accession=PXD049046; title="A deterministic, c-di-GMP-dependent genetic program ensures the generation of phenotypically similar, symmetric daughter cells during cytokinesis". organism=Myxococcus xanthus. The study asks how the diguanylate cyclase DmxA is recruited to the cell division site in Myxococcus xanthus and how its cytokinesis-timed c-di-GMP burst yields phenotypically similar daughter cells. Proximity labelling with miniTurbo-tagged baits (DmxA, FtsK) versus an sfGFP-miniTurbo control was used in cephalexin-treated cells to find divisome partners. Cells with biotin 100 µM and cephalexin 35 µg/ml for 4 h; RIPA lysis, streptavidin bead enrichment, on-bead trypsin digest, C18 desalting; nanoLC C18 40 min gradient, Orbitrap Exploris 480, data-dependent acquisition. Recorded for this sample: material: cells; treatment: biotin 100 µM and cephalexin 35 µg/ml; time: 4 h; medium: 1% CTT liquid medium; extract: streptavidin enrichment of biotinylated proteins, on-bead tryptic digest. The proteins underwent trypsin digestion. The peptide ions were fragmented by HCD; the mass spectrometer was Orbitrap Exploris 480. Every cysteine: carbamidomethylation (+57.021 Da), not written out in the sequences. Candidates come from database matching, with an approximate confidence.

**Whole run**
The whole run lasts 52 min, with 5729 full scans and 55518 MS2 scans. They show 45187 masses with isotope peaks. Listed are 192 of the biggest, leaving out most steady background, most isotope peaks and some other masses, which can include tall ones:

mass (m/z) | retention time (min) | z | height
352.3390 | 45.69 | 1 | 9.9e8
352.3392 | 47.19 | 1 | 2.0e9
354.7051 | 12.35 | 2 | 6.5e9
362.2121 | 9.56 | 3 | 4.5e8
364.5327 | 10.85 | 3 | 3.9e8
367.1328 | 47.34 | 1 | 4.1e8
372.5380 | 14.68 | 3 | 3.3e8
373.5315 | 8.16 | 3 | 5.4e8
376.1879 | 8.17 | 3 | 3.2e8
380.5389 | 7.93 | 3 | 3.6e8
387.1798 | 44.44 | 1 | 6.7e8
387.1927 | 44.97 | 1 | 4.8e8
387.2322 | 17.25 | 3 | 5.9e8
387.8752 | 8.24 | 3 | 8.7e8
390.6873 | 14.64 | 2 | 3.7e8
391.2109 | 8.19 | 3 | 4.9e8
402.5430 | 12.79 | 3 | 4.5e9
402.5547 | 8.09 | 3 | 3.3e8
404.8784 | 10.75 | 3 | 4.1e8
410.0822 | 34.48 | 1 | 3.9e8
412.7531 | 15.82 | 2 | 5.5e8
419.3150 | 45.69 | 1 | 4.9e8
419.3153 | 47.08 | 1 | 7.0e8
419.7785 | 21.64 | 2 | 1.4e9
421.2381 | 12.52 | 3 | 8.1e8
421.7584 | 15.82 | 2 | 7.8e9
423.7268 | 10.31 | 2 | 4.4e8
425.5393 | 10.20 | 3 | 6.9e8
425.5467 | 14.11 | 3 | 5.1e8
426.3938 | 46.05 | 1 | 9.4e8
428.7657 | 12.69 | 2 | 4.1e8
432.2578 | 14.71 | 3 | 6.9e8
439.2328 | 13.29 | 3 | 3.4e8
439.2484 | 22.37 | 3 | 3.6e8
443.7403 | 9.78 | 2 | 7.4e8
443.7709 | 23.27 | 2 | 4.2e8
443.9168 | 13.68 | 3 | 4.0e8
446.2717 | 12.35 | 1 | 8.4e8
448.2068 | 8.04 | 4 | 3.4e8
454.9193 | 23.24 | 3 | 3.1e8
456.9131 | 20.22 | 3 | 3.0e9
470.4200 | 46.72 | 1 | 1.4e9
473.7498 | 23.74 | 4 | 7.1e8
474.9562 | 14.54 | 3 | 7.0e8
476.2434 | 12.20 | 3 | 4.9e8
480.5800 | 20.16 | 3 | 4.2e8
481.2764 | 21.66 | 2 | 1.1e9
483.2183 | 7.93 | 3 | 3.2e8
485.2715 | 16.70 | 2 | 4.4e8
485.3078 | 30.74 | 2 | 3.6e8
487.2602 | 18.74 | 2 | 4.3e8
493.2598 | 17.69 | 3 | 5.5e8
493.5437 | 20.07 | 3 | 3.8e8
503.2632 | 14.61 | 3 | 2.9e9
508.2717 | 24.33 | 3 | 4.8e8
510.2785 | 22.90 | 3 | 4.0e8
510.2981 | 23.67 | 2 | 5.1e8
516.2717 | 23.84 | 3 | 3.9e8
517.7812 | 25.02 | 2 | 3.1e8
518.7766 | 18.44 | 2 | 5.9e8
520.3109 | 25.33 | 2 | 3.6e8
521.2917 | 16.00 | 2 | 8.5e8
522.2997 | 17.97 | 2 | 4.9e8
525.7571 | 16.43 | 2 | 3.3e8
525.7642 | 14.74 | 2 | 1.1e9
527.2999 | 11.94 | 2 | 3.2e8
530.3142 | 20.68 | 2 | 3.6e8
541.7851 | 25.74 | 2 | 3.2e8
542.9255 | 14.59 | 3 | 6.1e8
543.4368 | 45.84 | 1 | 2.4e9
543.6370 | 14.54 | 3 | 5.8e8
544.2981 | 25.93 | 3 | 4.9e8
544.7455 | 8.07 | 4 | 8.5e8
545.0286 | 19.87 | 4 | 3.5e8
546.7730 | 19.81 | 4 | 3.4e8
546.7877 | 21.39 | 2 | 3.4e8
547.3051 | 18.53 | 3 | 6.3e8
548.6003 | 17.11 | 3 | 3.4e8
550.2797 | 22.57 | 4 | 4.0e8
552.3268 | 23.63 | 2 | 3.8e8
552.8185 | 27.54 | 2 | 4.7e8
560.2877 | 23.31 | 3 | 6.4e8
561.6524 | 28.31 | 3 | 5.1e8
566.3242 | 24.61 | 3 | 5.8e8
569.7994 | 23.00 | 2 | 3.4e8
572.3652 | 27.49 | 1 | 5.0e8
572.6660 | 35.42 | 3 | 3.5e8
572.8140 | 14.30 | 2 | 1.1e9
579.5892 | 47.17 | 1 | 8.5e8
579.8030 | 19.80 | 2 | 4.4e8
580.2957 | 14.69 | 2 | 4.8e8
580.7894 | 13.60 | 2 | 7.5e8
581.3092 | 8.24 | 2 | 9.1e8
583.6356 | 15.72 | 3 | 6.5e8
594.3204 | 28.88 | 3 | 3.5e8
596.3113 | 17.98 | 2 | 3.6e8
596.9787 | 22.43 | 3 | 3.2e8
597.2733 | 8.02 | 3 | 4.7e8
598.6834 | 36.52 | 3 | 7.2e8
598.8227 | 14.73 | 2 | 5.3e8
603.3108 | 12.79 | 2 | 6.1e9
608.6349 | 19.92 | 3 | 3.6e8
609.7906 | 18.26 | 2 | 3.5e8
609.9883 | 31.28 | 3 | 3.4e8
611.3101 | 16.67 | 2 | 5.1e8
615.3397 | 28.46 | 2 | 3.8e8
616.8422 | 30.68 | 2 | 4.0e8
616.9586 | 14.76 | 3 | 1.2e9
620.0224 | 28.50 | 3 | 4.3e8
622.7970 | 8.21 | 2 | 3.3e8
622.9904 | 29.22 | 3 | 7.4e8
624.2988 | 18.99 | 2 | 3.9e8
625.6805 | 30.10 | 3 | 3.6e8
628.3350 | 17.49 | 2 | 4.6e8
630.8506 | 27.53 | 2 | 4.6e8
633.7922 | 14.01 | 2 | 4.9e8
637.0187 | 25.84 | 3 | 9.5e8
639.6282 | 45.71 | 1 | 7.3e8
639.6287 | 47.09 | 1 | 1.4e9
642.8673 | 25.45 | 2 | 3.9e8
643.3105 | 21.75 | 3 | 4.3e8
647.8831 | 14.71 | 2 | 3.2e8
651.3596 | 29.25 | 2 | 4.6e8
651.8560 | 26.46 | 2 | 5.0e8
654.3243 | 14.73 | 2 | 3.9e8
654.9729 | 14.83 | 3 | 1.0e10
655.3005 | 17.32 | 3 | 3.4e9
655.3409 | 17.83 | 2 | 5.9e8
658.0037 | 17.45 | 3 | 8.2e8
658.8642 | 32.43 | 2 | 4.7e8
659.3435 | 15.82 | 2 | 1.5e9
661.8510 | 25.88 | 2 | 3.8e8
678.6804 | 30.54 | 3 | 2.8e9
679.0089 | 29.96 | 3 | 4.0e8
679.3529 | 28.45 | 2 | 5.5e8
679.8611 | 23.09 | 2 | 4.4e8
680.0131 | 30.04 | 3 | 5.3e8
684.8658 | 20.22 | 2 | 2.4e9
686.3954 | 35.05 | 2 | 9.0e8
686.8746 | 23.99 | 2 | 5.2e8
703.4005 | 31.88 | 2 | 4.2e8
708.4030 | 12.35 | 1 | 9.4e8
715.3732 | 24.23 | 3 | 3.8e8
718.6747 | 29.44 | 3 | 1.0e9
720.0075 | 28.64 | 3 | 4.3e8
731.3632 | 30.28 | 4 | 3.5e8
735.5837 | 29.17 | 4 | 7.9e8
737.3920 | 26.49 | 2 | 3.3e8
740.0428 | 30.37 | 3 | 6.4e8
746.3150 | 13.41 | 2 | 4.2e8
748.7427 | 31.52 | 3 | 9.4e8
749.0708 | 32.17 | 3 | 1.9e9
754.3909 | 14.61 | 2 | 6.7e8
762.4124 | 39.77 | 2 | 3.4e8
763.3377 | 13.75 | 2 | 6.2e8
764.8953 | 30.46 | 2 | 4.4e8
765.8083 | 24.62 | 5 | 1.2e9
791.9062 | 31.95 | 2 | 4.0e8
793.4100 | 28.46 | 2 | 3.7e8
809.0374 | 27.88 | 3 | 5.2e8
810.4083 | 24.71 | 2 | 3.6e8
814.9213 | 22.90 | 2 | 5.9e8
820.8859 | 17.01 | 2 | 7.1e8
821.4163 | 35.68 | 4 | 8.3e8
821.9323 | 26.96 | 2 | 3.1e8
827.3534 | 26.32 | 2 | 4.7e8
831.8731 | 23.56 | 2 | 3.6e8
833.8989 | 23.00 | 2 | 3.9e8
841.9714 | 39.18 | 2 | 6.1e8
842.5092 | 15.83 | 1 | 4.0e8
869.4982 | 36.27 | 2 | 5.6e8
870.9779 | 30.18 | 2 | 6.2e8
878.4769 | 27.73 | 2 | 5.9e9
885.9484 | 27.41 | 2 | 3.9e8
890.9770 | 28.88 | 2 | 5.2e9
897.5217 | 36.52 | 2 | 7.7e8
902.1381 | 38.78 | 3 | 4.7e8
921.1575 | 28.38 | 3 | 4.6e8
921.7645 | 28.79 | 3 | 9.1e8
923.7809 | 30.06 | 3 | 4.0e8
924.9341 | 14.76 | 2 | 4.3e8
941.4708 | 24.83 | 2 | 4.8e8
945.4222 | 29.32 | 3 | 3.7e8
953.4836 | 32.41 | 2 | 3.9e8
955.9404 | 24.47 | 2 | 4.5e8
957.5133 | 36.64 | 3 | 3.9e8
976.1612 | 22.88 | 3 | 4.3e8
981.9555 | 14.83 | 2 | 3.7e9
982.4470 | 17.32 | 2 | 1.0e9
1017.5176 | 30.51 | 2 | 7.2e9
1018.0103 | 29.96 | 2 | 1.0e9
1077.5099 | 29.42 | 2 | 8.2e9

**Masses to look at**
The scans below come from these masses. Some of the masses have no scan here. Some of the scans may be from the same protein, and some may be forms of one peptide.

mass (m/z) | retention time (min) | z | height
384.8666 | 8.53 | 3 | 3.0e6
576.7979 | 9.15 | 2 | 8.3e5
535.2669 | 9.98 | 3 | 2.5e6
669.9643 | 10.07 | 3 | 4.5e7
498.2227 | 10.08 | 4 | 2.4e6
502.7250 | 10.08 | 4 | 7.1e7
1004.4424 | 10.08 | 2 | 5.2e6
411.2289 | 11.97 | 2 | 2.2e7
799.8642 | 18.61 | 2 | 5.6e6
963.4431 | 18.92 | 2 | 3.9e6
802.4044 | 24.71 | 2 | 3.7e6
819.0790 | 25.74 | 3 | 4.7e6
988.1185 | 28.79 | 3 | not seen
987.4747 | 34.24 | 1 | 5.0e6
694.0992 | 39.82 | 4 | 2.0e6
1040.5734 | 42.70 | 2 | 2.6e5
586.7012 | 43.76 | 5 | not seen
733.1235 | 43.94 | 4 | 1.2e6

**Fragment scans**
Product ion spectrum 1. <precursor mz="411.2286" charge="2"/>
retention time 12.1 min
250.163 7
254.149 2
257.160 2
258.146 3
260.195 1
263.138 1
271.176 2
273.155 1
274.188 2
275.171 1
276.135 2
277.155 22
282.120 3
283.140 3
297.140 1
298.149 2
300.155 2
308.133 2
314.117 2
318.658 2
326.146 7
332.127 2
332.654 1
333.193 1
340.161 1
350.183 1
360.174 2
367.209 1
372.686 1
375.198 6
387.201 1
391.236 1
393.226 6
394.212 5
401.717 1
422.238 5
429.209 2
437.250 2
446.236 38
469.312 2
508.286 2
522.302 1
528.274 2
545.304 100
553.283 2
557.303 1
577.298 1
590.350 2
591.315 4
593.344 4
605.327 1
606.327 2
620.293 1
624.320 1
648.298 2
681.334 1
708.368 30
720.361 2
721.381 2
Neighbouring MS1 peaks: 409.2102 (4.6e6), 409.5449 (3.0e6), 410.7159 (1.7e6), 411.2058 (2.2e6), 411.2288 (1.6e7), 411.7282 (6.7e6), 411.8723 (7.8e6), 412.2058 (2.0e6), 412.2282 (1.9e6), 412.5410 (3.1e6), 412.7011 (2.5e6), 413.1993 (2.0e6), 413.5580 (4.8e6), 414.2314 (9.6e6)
Best hit: LYVAEAR
Certainty: fair, 75%
Source protein: Molybdopterin oxidoreductase, iron-sulfur binding subunit (MXAN_6079, Q1CZF9), if the peptide is right
Ion assignments:
int. YV 263.138
y5++ 273.155
b2 277.155
int. VAE 300.155
y3 375.198
y4-NH3 429.209
y4 446.236
y5-NH3 528.274
y5 545.304
y6 708.368
Looks chimeric with: KHETNAMFQK/3 at m/z 411.87, with y2 275.171, y3 422.238, y4 553.283, y5 624.320, b6 681.334

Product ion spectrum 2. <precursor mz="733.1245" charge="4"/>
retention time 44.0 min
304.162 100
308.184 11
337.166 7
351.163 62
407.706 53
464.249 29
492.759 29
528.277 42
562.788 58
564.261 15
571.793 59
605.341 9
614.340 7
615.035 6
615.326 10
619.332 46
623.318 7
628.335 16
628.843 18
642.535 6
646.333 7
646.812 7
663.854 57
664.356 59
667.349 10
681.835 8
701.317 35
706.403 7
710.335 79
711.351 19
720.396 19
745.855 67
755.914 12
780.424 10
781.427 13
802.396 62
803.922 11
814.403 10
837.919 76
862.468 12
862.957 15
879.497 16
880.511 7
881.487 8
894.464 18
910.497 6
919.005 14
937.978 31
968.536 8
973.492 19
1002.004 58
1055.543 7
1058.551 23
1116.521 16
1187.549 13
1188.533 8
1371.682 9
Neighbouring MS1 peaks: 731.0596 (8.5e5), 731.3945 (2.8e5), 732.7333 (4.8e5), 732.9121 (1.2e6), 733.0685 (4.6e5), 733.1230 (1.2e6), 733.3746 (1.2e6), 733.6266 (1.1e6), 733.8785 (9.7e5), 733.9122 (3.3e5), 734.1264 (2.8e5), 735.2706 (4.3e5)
Best hit: REFMHLLGASLALAGATACSTRPVDER
Certainty: firm, 99%
Source protein: Molybdopterin oxidoreductase, iron-sulfur binding subunit (MXAN_6079, Q1CZF9)
Ion assignments:
y2 304.162
b5++ 351.163
b6++ 407.706
b7++ 464.249
b8++ 492.759
b9++ 528.277
b10-H2O++ 562.788
b4 564.261
b10++ 571.793
b11-H2O++ 619.332
b11++ 628.335
b11++ isotope 628.843
b12++ 663.854
b12++ isotope 664.356
b5 701.317
y13++ 710.335
b13++ 720.396
y14++ 745.855
b14++ 755.914
y15++ 802.396
b6 814.403
y16++ 837.919
y17++ 894.464
y18++ 937.978
y19++ 973.492
y20++ 1002.004
b9 1055.543
y21++ 1058.551

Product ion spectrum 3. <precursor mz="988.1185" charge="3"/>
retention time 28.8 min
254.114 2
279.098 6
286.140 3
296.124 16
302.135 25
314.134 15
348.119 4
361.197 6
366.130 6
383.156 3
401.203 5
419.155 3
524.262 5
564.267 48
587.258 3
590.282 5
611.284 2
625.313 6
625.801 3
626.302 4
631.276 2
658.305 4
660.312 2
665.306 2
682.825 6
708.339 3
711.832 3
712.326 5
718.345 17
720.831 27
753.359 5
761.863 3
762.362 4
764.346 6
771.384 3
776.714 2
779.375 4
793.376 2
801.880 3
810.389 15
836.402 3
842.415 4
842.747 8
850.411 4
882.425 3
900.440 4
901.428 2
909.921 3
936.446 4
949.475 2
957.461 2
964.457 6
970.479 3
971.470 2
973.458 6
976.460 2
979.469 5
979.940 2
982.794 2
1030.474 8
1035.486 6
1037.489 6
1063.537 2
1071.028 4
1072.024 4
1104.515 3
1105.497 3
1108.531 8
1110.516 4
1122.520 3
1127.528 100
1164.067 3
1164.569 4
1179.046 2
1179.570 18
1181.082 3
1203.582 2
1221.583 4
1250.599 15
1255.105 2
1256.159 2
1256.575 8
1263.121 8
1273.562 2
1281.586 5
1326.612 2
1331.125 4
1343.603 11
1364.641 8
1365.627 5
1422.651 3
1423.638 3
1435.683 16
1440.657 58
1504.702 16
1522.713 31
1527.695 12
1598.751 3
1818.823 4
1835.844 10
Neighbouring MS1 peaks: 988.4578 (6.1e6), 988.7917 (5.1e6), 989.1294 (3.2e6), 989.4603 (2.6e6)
Best hit: SDVVGEALEHAAANASPSEPGYGQTYWR
Certainty: good, 90%
Source protein: Molybdopterin oxidoreductase, iron-sulfur binding subunit (MXAN_6079, Q1CZF9)
Ion assignments:
int. VGE 286.140
int. PSE-H2O 296.124
b3 302.135
int. PSE 314.134
y2 361.197
b4 401.203
y3 524.262
y9++ 564.267
b12++ 590.282
y4 625.313
b13++ 625.801
b13++ isotope 626.302
int. PSEPGY 631.276
b7 658.305
b14++ 682.825
y12-H2O++ 711.832
y12-NH3++ 712.326
b15++ 718.345
y12++ 720.831
y5 753.359
b16++ 761.863
b16++ isotope 762.362
y13++ 764.346
b8 771.384
b17-NH3++ 801.880
y6 810.389
b9-H2O 882.425
b9 900.440
b19-NH3++ 909.921
y7 973.458
y8 1030.474
b10 1037.489
b23++ 1105.497
b11 1108.531
y9 1127.528
b12 1179.570
b13 1250.599
y10 1256.575
y24++ 1281.586
y25++ 1331.125
y11 1343.603
b14 1364.641
y12-H2O 1422.651
y12-NH3 1423.638
b15 1435.683
y12 1440.657
b16-H2O 1504.702
b16 1522.713
y13 1527.695
b19-NH3 1818.823
b19 1835.844

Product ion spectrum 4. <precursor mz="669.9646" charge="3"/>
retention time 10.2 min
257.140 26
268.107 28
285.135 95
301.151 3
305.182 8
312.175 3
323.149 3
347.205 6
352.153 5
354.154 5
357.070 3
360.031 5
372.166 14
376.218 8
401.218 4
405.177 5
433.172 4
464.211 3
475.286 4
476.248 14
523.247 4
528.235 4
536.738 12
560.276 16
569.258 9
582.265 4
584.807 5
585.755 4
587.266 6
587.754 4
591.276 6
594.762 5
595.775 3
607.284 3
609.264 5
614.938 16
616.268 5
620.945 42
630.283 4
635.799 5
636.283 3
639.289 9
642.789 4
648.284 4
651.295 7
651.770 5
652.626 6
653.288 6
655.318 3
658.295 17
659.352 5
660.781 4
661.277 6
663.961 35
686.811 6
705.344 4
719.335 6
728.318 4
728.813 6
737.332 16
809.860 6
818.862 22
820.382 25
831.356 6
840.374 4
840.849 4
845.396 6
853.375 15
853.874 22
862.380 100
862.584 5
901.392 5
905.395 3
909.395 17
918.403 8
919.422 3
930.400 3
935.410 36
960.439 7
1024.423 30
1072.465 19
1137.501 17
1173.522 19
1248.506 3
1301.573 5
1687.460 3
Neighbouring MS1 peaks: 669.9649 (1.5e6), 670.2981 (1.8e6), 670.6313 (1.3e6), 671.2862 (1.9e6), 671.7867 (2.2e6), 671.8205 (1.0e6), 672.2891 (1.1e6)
Best hit: FHSYTAQTHDTQDEATR
Certainty: firm, 99%
Source protein: Molybdopterin oxidoreductase, iron-sulfur binding subunit (MXAN_6079, Q1CZF9)
Ion assignments:
a2 257.140
b2 285.135
int. TAQ 301.151
y3 347.205
int. SYT 352.153
b3 372.166
y4 476.248
b9-H2O++ 528.235
y9++ 536.738
b10-H2O++ 585.755
y10++ 587.266
y5 591.276
b10++ 594.762
y16+++ 620.945
b5 636.283
y11++ 651.295
precursor-H2O+++ 663.961
y12++ 686.811
y6 719.335
y13-H2O++ 728.318
y13-NH3++ 728.813
y13++ 737.332
y14-H2O++ 809.860
y14++ 818.862
y7 820.382
b14++ 831.356
y15-H2O++ 853.375
y15-NH3++ 853.874
y15++ 862.380
b8-H2O 918.403
y8 935.410
y9 1072.465
y10 1173.522
y11 1301.573

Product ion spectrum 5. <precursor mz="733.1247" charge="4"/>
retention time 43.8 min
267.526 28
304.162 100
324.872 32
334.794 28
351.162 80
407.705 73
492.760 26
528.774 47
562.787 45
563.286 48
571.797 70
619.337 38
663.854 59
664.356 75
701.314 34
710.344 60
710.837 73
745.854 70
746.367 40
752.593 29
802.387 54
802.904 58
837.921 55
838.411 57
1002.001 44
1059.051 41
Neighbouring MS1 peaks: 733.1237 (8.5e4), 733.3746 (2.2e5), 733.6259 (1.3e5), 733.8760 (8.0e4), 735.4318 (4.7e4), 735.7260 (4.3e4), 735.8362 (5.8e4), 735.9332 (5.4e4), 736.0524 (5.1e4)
The same precursor as scan 2 and at about the same time. Shared peaks include that scan's b10++, b12++, y2, y13++, y14++, y15++, y16++ and y20++.
Best hit: REFMHLLGASLALAGATACSTRPVDER
Certainty: good, 90%
Source protein: Molybdopterin oxidoreductase, iron-sulfur binding subunit (MXAN_6079, Q1CZF9)
Ion assignments:
y2 304.162
b5++ 351.162
b6++ 407.705
b8++ 492.760
b10-H2O++ 562.787
b10-NH3++ 563.286
b10++ 571.797
b11-H2O++ 619.337
b12++ 663.854
b12++ isotope 664.356
b5 701.314
y13++ 710.344
y14++ 745.854
y15++ 802.387
y16++ 837.921
y20++ 1002.001

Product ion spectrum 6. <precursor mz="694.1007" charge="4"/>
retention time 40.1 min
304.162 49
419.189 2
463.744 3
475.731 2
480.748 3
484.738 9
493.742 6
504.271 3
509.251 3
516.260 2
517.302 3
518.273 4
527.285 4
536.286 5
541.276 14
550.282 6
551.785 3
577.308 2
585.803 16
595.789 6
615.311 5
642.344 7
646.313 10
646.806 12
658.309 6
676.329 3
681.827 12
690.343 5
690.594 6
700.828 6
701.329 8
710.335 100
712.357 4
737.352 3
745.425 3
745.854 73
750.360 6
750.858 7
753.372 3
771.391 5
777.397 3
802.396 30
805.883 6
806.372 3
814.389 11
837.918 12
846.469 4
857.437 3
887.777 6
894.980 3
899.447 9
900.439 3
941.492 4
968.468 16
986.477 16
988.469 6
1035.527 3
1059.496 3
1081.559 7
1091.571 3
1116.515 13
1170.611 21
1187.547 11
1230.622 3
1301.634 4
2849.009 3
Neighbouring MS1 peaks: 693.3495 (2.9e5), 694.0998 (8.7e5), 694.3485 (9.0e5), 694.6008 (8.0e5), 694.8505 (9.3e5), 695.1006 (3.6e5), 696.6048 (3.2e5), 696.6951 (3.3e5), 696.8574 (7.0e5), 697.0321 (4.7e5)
Relative to scan 2, this peptide measures about 156.10 Da lighter. Recurring here: scan 2's y2, y13++, y14++, y15++ and y16++. Shifted by that mass, divided by the ion's charge: that scan's b6 to 658.309 (b5 here), b9 to 899.447 (b8 here), b10++ to 493.742 (b9++ here), b11++ to 550.282 (b10++ here), b12++ to 585.803 (b11++ here).
Best hit: EFMHLLGASLALAGATACSTRPVDER
Certainty: firm, 99%
Source protein: Molybdopterin oxidoreductase, iron-sulfur binding subunit (MXAN_6079, Q1CZF9)
Ion assignments:
y2 304.162
y3 419.189
b9-H2O++ 484.738
b9++ 493.742
b10-H2O++ 541.276
b10++ 550.282
b11++ 585.803
y10++ 595.789
y5 615.311
b12++ 642.344
y11++ 646.313
b5 658.309
y12++ 681.827
y13-H2O++ 701.329
y13++ 710.335
y14-NH3++ 737.352
y14++ 745.854
b6-H2O 753.372
b6 771.391
y15++ 802.396
y16++ 837.918
b8 899.447
y8-H2O 941.492
b9-H2O 968.468
b9 986.477
b10-H2O 1081.559
b11 1170.611

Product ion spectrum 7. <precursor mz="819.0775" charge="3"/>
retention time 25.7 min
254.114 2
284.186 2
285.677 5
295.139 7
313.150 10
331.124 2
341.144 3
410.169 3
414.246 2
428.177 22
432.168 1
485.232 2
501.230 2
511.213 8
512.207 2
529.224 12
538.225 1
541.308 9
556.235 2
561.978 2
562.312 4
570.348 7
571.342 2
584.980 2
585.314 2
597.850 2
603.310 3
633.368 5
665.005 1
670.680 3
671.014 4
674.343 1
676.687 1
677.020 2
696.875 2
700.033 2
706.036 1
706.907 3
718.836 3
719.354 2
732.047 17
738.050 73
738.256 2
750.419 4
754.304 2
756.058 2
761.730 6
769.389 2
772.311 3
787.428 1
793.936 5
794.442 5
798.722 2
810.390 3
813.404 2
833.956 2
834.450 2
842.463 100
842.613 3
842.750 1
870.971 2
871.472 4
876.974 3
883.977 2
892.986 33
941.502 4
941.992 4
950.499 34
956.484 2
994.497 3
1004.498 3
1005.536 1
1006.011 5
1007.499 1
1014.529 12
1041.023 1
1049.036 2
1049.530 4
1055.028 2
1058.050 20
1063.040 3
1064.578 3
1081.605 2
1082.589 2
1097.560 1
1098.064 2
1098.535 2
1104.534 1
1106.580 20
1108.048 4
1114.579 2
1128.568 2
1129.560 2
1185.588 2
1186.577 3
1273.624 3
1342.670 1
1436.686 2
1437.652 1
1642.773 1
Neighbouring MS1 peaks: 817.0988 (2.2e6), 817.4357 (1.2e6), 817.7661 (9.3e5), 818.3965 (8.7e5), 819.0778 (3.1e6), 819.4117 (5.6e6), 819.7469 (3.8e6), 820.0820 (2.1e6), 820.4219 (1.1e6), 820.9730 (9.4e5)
Best hit: DGAPSQDTPSSFALPVVTDRPAAR
Certainty: firm, 99%
Source protein: Molybdopterin oxidoreductase, iron-sulfur binding subunit (MXAN_6079, Q1CZF9)
Ion assignments:
y5++ 285.677
a4 313.150
int. SQD 331.124
b4 341.144
b5-H2O 410.169
y4 414.246
b5 428.177
int. PSQDT 529.224
b6-H2O 538.225
y10++ 541.308
b6 556.235
y5 570.348
y11++ 597.850
int. PSSFAL 603.310
y12++ 633.368
y13++ 706.907
y21+++ 738.050
y14++ 750.419
b8-H2O 754.304
y22+++ 761.730
y7-NH3 769.389
b8 772.311
y15++ 793.936
y15++ isotope 794.442
precursor-NH3+++ 813.404
y16-NH3++ 833.956
y16++ 842.463
y17-H2O++ 883.977
y17++ 892.986
y18-H2O++ 941.502
y18-NH3++ 941.992
y18++ 950.499
y19-NH3++ 1006.011
y19++ 1014.529
y20-H2O++ 1049.036
y20-NH3++ 1049.530
y20++ 1058.050
y10-NH3 1064.578
y10 1081.605
y21-H2O++ 1097.560
y21-NH3++ 1098.064
y21++ 1106.580

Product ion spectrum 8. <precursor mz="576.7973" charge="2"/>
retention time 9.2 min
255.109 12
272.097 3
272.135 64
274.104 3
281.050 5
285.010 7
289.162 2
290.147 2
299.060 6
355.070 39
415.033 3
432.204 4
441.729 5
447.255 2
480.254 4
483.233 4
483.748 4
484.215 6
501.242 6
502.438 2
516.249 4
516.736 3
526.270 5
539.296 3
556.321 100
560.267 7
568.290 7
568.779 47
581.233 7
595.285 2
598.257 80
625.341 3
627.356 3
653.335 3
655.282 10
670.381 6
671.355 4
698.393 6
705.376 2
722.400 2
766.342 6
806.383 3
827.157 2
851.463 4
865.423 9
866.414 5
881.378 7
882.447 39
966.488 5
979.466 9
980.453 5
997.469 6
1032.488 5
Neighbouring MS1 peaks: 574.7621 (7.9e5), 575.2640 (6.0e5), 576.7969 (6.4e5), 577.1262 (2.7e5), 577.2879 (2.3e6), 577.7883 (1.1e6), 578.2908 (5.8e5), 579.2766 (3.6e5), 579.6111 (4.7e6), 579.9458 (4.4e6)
Best hit: RDPNNGPLNR
Certainty: good, 90%
Source protein: Molybdopterin oxidoreductase, iron-sulfur binding subunit (MXAN_6079, Q1CZF9)
Ion assignments:
b2-NH3 255.109
b2 272.135
y2 289.162
b4 483.233
y5-NH3 539.296
y5 556.321
precursor-NH3++ 568.290
y6-NH3 653.335
y9-NH3 979.466

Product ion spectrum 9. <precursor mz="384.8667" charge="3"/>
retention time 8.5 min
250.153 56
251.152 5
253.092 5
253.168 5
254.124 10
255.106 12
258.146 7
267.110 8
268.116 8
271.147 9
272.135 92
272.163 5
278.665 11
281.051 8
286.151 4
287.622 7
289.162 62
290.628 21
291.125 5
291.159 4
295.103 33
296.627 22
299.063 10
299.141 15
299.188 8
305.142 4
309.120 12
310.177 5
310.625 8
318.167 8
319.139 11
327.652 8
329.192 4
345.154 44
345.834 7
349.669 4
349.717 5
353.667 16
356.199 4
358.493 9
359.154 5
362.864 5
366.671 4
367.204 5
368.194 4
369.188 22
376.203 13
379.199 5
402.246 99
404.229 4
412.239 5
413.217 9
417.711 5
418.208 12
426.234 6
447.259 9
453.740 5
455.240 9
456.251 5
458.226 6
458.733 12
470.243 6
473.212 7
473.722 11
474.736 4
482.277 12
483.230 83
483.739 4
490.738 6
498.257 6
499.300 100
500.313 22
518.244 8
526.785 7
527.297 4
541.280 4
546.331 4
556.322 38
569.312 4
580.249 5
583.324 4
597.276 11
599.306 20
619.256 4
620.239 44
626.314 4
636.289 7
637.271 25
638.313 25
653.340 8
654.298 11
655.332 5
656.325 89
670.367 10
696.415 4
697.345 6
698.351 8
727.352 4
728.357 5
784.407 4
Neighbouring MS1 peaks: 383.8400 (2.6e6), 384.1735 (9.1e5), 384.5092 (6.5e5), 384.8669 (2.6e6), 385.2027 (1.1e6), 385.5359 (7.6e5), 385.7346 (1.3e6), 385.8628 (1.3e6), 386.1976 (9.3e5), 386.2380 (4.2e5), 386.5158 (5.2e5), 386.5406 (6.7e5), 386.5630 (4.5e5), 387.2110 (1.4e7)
Same neutral mass as scan 8, at another charge. The peaks in common include that scan's b2, b4, y2 and y5.
Best hit: RDPNNGPLNR
Certainty: firm, 99%
Source protein: Molybdopterin oxidoreductase, iron-sulfur binding subunit (MXAN_6079, Q1CZF9)
Ion assignments:
y4++ 250.153
b2-H2O 254.124
b2-NH3 255.106
b2 272.135
y5++ 278.665
y2 289.162
b5-NH3++ 290.628
b5++ 299.141
b6-NH3++ 319.139
b6++ 327.652
b3 369.188
y3 402.246
a4 455.240
y4-NH3 482.277
b4 483.230
y4 499.300
y5 556.322
b5-NH3 580.249
b5 597.276
b6-H2O 636.289
b6-NH3 637.271
y6-NH3 653.340
b6 654.298
y6 670.367
y7 784.407
Looks chimeric with: IGTSTYK/2 at m/z 385.21, with b3 272.163, y2 310.177, y4 498.257, y5 599.306, y6 656.325

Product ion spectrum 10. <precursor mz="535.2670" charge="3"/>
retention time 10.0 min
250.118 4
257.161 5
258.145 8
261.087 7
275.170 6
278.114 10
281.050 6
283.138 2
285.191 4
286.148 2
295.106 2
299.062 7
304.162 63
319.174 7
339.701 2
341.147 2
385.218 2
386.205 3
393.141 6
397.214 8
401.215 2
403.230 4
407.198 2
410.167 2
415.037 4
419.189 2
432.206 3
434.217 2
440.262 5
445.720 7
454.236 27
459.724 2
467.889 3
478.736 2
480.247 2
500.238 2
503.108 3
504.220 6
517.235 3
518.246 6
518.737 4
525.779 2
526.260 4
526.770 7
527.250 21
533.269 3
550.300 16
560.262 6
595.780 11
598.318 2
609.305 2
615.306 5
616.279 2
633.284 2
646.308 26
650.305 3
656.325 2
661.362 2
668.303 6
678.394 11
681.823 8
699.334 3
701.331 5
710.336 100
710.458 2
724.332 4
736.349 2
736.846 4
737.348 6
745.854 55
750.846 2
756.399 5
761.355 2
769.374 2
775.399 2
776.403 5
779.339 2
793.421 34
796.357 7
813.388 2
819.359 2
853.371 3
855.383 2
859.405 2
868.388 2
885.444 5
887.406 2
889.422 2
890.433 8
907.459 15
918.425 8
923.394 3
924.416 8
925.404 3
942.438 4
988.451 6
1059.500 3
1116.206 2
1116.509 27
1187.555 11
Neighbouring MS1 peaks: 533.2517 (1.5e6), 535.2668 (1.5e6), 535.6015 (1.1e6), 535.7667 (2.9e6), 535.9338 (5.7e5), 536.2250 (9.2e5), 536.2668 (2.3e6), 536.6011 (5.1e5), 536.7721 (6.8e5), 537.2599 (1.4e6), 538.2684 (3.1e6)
Compared with scan 6, the neutral mass is about 1169.59 Da lighter. Recurring here: scan 6's y2, y3, y5, y10++, y11++, y12++, y13++ and y14++.
Best hit: LAGATACSTRPVDER
Certainty: firm, 99%
Source protein: Molybdopterin oxidoreductase, iron-sulfur binding subunit (MXAN_6079, Q1CZF9)
Ion assignments:
y2-H2O 286.148
y2 304.162
y6++ 386.205
y3 419.189
y8++ 480.247
y4-H2O 500.238
y9++ 560.262
y10++ 595.780
y5 615.306
y11++ 646.308
y12++ 681.823
y13-H2O++ 701.331
y13++ 710.336
y14-H2O++ 736.846
y14-NH3++ 737.348
y14++ 745.854

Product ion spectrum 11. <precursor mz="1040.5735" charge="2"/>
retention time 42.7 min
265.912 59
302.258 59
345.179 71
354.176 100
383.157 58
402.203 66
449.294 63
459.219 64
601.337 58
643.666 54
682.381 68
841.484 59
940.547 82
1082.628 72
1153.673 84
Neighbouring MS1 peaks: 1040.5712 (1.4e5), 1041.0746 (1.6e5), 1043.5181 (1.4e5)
Best hit: VKSQDVLAVAAAVAQAVGGPAAS
Certainty: good, 90%
Source protein: Molybdopterin oxidoreductase, iron-sulfur binding subunit (MXAN_6079, Q1CZF9)
Ion assignments:
y4 345.179
y5 402.203
y6 459.219
b8 841.484
b9 940.547
b11 1082.628
b12 1153.673

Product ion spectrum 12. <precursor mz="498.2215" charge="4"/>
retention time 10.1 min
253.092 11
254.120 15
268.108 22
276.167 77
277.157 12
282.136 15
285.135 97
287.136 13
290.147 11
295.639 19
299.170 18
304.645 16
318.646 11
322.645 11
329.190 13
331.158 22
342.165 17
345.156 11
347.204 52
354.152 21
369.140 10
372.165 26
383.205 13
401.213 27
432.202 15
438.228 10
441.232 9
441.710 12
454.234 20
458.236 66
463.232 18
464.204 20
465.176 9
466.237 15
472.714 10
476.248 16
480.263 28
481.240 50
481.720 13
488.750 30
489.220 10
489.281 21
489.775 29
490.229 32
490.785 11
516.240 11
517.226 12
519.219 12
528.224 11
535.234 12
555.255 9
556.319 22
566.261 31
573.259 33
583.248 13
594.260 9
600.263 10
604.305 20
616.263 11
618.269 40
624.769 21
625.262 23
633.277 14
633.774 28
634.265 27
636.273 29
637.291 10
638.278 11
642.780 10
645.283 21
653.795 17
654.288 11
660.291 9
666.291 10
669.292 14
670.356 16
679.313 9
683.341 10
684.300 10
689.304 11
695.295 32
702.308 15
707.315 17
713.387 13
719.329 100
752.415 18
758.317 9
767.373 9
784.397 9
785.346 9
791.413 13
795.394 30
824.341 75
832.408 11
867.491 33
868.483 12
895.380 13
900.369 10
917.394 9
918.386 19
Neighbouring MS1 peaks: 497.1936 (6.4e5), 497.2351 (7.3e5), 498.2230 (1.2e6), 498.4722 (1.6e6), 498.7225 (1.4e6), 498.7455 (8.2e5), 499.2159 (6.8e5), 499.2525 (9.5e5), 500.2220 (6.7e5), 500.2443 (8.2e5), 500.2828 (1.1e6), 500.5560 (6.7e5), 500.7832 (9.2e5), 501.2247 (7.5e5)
Best hit: not identified

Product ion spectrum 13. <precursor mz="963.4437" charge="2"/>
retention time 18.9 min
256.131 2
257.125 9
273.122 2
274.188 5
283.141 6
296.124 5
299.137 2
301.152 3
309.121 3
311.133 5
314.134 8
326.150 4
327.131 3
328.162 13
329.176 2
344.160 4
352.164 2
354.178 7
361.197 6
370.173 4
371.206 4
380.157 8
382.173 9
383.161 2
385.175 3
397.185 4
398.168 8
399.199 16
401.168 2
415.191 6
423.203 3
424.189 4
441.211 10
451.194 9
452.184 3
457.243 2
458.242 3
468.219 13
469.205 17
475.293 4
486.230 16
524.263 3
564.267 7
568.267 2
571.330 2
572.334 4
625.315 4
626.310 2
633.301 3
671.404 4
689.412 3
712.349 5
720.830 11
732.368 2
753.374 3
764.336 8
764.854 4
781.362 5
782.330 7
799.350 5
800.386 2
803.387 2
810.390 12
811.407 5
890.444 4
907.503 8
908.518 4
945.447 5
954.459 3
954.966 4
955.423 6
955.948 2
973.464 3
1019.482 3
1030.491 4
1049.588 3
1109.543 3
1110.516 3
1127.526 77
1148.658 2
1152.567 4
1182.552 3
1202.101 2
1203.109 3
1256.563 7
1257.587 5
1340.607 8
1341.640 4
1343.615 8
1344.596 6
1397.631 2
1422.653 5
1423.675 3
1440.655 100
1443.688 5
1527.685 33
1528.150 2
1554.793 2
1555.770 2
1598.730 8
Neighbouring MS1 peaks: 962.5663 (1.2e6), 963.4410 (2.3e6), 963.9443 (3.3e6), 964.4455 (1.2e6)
Compared with scan 3, this peptide measures about 1036.46 Da lighter. The peaks in common include that scan's y9, y9++, y10, y11, y12, y12++, y13 and y13++.
Best hit: AAANASPSEPGYGQTYWR
Certainty: firm, 99%
Source protein: Molybdopterin oxidoreductase, iron-sulfur binding subunit (MXAN_6079, Q1CZF9)
Ion assignments:
int. ASP 256.131
int. AAN 257.125
int. NAS 273.122
int. PSE-H2O 296.124
b4-NH3 311.133
int. PSE 314.134
b4 328.162
int. ANAS 344.160
y2 361.197
int. NASP 370.173
a5 371.206
b5-NH3 382.173
b5 399.199
int. SPSE 401.168
b6-H2O 468.219
b6-NH3 469.205
b6 486.230
y3 524.263
y9++ 564.267
y4 625.315
y12++ 720.830
y5 753.374
y13++ 764.336
b9-H2O 781.362
b9-NH3 782.330
b9 799.350
y6 810.390
y7-H2O 955.423
y7 973.464
y8 1030.491
y9-NH3 1110.516
y9 1127.526
y10 1256.563
y11 1343.615
y12-H2O 1422.653
y12 1440.655
y13 1527.685
y14 1598.730

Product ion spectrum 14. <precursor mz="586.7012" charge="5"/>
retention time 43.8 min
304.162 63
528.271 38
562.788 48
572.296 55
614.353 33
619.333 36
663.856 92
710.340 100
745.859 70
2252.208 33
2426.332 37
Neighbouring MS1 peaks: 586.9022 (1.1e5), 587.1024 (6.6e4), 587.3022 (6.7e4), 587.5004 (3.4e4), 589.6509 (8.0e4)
The same neutral mass as scan 5, in a different charge state and at about the same time. Shared peaks include that scan's b12++, y2, y13++ and y14++.
Best hit: REFMHLLGASLALAGATACSTRPVDER
Certainty: tentative, 60%
Source protein: Molybdopterin oxidoreductase, iron-sulfur binding subunit (MXAN_6079, Q1CZF9), if the peptide is right
Ion assignments:
y2 304.162
b9++ 528.271
b10-H2O++ 562.788
b11-H2O++ 619.333
b12++ 663.856
y13++ 710.340
y14++ 745.859

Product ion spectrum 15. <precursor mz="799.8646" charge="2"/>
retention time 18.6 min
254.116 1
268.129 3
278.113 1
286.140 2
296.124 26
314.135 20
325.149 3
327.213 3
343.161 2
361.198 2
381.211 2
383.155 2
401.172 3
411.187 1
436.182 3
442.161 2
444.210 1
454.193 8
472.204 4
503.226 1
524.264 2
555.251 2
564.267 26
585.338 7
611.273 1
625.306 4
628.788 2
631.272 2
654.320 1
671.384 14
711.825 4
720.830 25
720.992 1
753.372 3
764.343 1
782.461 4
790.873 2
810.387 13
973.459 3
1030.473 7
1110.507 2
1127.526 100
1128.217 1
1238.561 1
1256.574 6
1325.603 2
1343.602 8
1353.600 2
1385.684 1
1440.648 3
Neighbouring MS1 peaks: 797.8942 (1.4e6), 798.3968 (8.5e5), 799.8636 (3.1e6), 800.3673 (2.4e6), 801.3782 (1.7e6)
Compared with scan 13, this peptide measures about 327.16 Da lighter. Shared peaks include that scan's y8, y9, y9++, y10, y11, y12, y12++ and y13++. Shifted by that mass: scan 13's b9 to 472.204 (b5 here).
Best hit: ASPSEPGYGQTYWR
Certainty: firm, 99%
Source protein: Molybdopterin oxidoreductase, iron-sulfur binding subunit (MXAN_6079, Q1CZF9)
Ion assignments:
int. GYG 278.113
int. PSE-H2O 296.124
int. PSE 314.135
b4-H2O 325.149
b4 343.161
y2 361.198
int. PSEP 411.187
a5 444.210
b5-H2O 454.193
b5 472.204
int. PGYGQ 503.226
y3 524.264
y9++ 564.267
y4 625.306
y10++ 628.788
int. PSEPGY 631.272
y12-H2O++ 711.825
y12++ 720.830
y5 753.372
y13++ 764.343
y6 810.387
y7 973.459
y8 1030.473
y9-NH3 1110.507
y9 1127.526
y10-H2O 1238.561
y10 1256.574
y11-H2O 1325.603
y11 1343.602
y12 1440.648

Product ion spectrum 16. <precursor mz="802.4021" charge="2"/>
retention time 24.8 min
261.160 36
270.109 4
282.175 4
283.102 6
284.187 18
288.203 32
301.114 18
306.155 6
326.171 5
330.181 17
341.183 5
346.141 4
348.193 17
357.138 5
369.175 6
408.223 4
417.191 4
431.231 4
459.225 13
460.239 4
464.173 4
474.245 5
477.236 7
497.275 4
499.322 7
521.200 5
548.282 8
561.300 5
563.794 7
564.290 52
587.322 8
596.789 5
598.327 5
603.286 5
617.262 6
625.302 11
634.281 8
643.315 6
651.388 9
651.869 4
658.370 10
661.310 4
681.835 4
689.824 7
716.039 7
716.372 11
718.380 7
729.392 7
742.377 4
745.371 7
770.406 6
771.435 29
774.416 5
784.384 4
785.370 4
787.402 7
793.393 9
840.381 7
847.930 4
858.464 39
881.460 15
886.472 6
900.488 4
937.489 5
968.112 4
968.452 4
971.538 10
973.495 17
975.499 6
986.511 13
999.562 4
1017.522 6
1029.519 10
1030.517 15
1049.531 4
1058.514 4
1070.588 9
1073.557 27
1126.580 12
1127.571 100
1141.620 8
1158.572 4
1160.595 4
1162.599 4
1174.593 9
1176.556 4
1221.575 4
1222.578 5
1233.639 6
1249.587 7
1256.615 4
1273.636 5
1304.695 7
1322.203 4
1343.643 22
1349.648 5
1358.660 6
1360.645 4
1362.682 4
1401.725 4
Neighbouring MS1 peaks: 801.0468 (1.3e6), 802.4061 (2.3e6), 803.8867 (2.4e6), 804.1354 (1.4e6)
Best hit: FLSEPGN(+0.98)SPLTGDLR
Certainty: firm, 99%
Source protein: Molybdopterin oxidoreductase, iron-sulfur binding subunit (MXAN_6079, Q1CZF9)
Ion assignments:
b2 261.160
int. PGN(+0.98) 270.109
y2 288.203
b3-H2O 330.181
b3 348.193
int. PGN(+0.98)S 357.138
b4-H2O 459.225
b4 477.236
y5 561.300
y11++ 564.290
y7 771.435
precursor-H2O++ 793.393
y8 858.464
y9 973.495
y10 1030.517
y11 1127.571
y12 1256.615
y13 1343.643

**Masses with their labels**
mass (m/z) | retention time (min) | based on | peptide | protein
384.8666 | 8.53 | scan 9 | RDPNNGPLNR | Molybdopterin oxidoreductase, iron-sulfur binding subunit (Q1CZF9)
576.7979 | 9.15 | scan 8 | RDPNNGPLNR | Molybdopterin oxidoreductase, iron-sulfur binding subunit (Q1CZF9)
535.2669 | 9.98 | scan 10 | LAGATACSTRPVDER | Molybdopterin oxidoreductase, iron-sulfur binding subunit (Q1CZF9)
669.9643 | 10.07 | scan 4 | FHSYTAQTHDTQDEATR | Molybdopterin oxidoreductase, iron-sulfur binding subunit (Q1CZF9)
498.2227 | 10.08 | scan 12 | unknown | -
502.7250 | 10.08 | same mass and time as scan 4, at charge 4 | FHSYTAQTHDTQDEATR | Molybdopterin oxidoreductase, iron-sulfur binding subunit (Q1CZF9)
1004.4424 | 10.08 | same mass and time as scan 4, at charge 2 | FHSYTAQTHDTQDEATR | Molybdopterin oxidoreductase, iron-sulfur binding subunit (Q1CZF9)
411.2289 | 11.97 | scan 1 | LYVAEAR (uncertain) | Molybdopterin oxidoreductase, iron-sulfur binding subunit (Q1CZF9), if the peptide is right
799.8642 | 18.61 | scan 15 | ASPSEPGYGQTYWR | Molybdopterin oxidoreductase, iron-sulfur binding subunit (Q1CZF9)
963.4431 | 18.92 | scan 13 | AAANASPSEPGYGQTYWR | Molybdopterin oxidoreductase, iron-sulfur binding subunit (Q1CZF9)
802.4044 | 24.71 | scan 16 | FLSEPGN(+0.98)SPLTGDLR | Molybdopterin oxidoreductase, iron-sulfur binding subunit (Q1CZF9)
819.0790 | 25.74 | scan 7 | DGAPSQDTPSSFALPVVTDRPAAR | Molybdopterin oxidoreductase, iron-sulfur binding subunit (Q1CZF9)
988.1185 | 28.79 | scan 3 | SDVVGEALEHAAANASPSEPGYGQTYWR | Molybdopterin oxidoreductase, iron-sulfur binding subunit (Q1CZF9)
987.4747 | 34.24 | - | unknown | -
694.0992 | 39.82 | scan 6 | EFMHLLGASLALAGATACSTRPVDER | Molybdopterin oxidoreductase, iron-sulfur binding subunit (Q1CZF9)
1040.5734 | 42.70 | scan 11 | VKSQDVLAVAAAVAQAVGGPAAS | Molybdopterin oxidoreductase, iron-sulfur binding subunit (Q1CZF9)
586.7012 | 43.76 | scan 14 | REFMHLLGASLALAGATACSTRPVDER (uncertain) | Molybdopterin oxidoreductase, iron-sulfur binding subunit (Q1CZF9), if the peptide is right
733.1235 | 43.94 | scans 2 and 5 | REFMHLLGASLALAGATACSTRPVDER | Molybdopterin oxidoreductase, iron-sulfur binding subunit (Q1CZF9)

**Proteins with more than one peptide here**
- Scans 2, 3, 4, 5, 6, 7, 8, 9, 10, 11, 13, 15 and 16: 11 peptides of Molybdopterin oxidoreductase, iron-sulfur binding subunit (MXAN_6079, Q1CZF9). These scans cover residues 6-57, 90-116, 227-241, 253-269, 314-323 and 344-366 of its 1064 residues. Scans 1 and 14 may belong here too.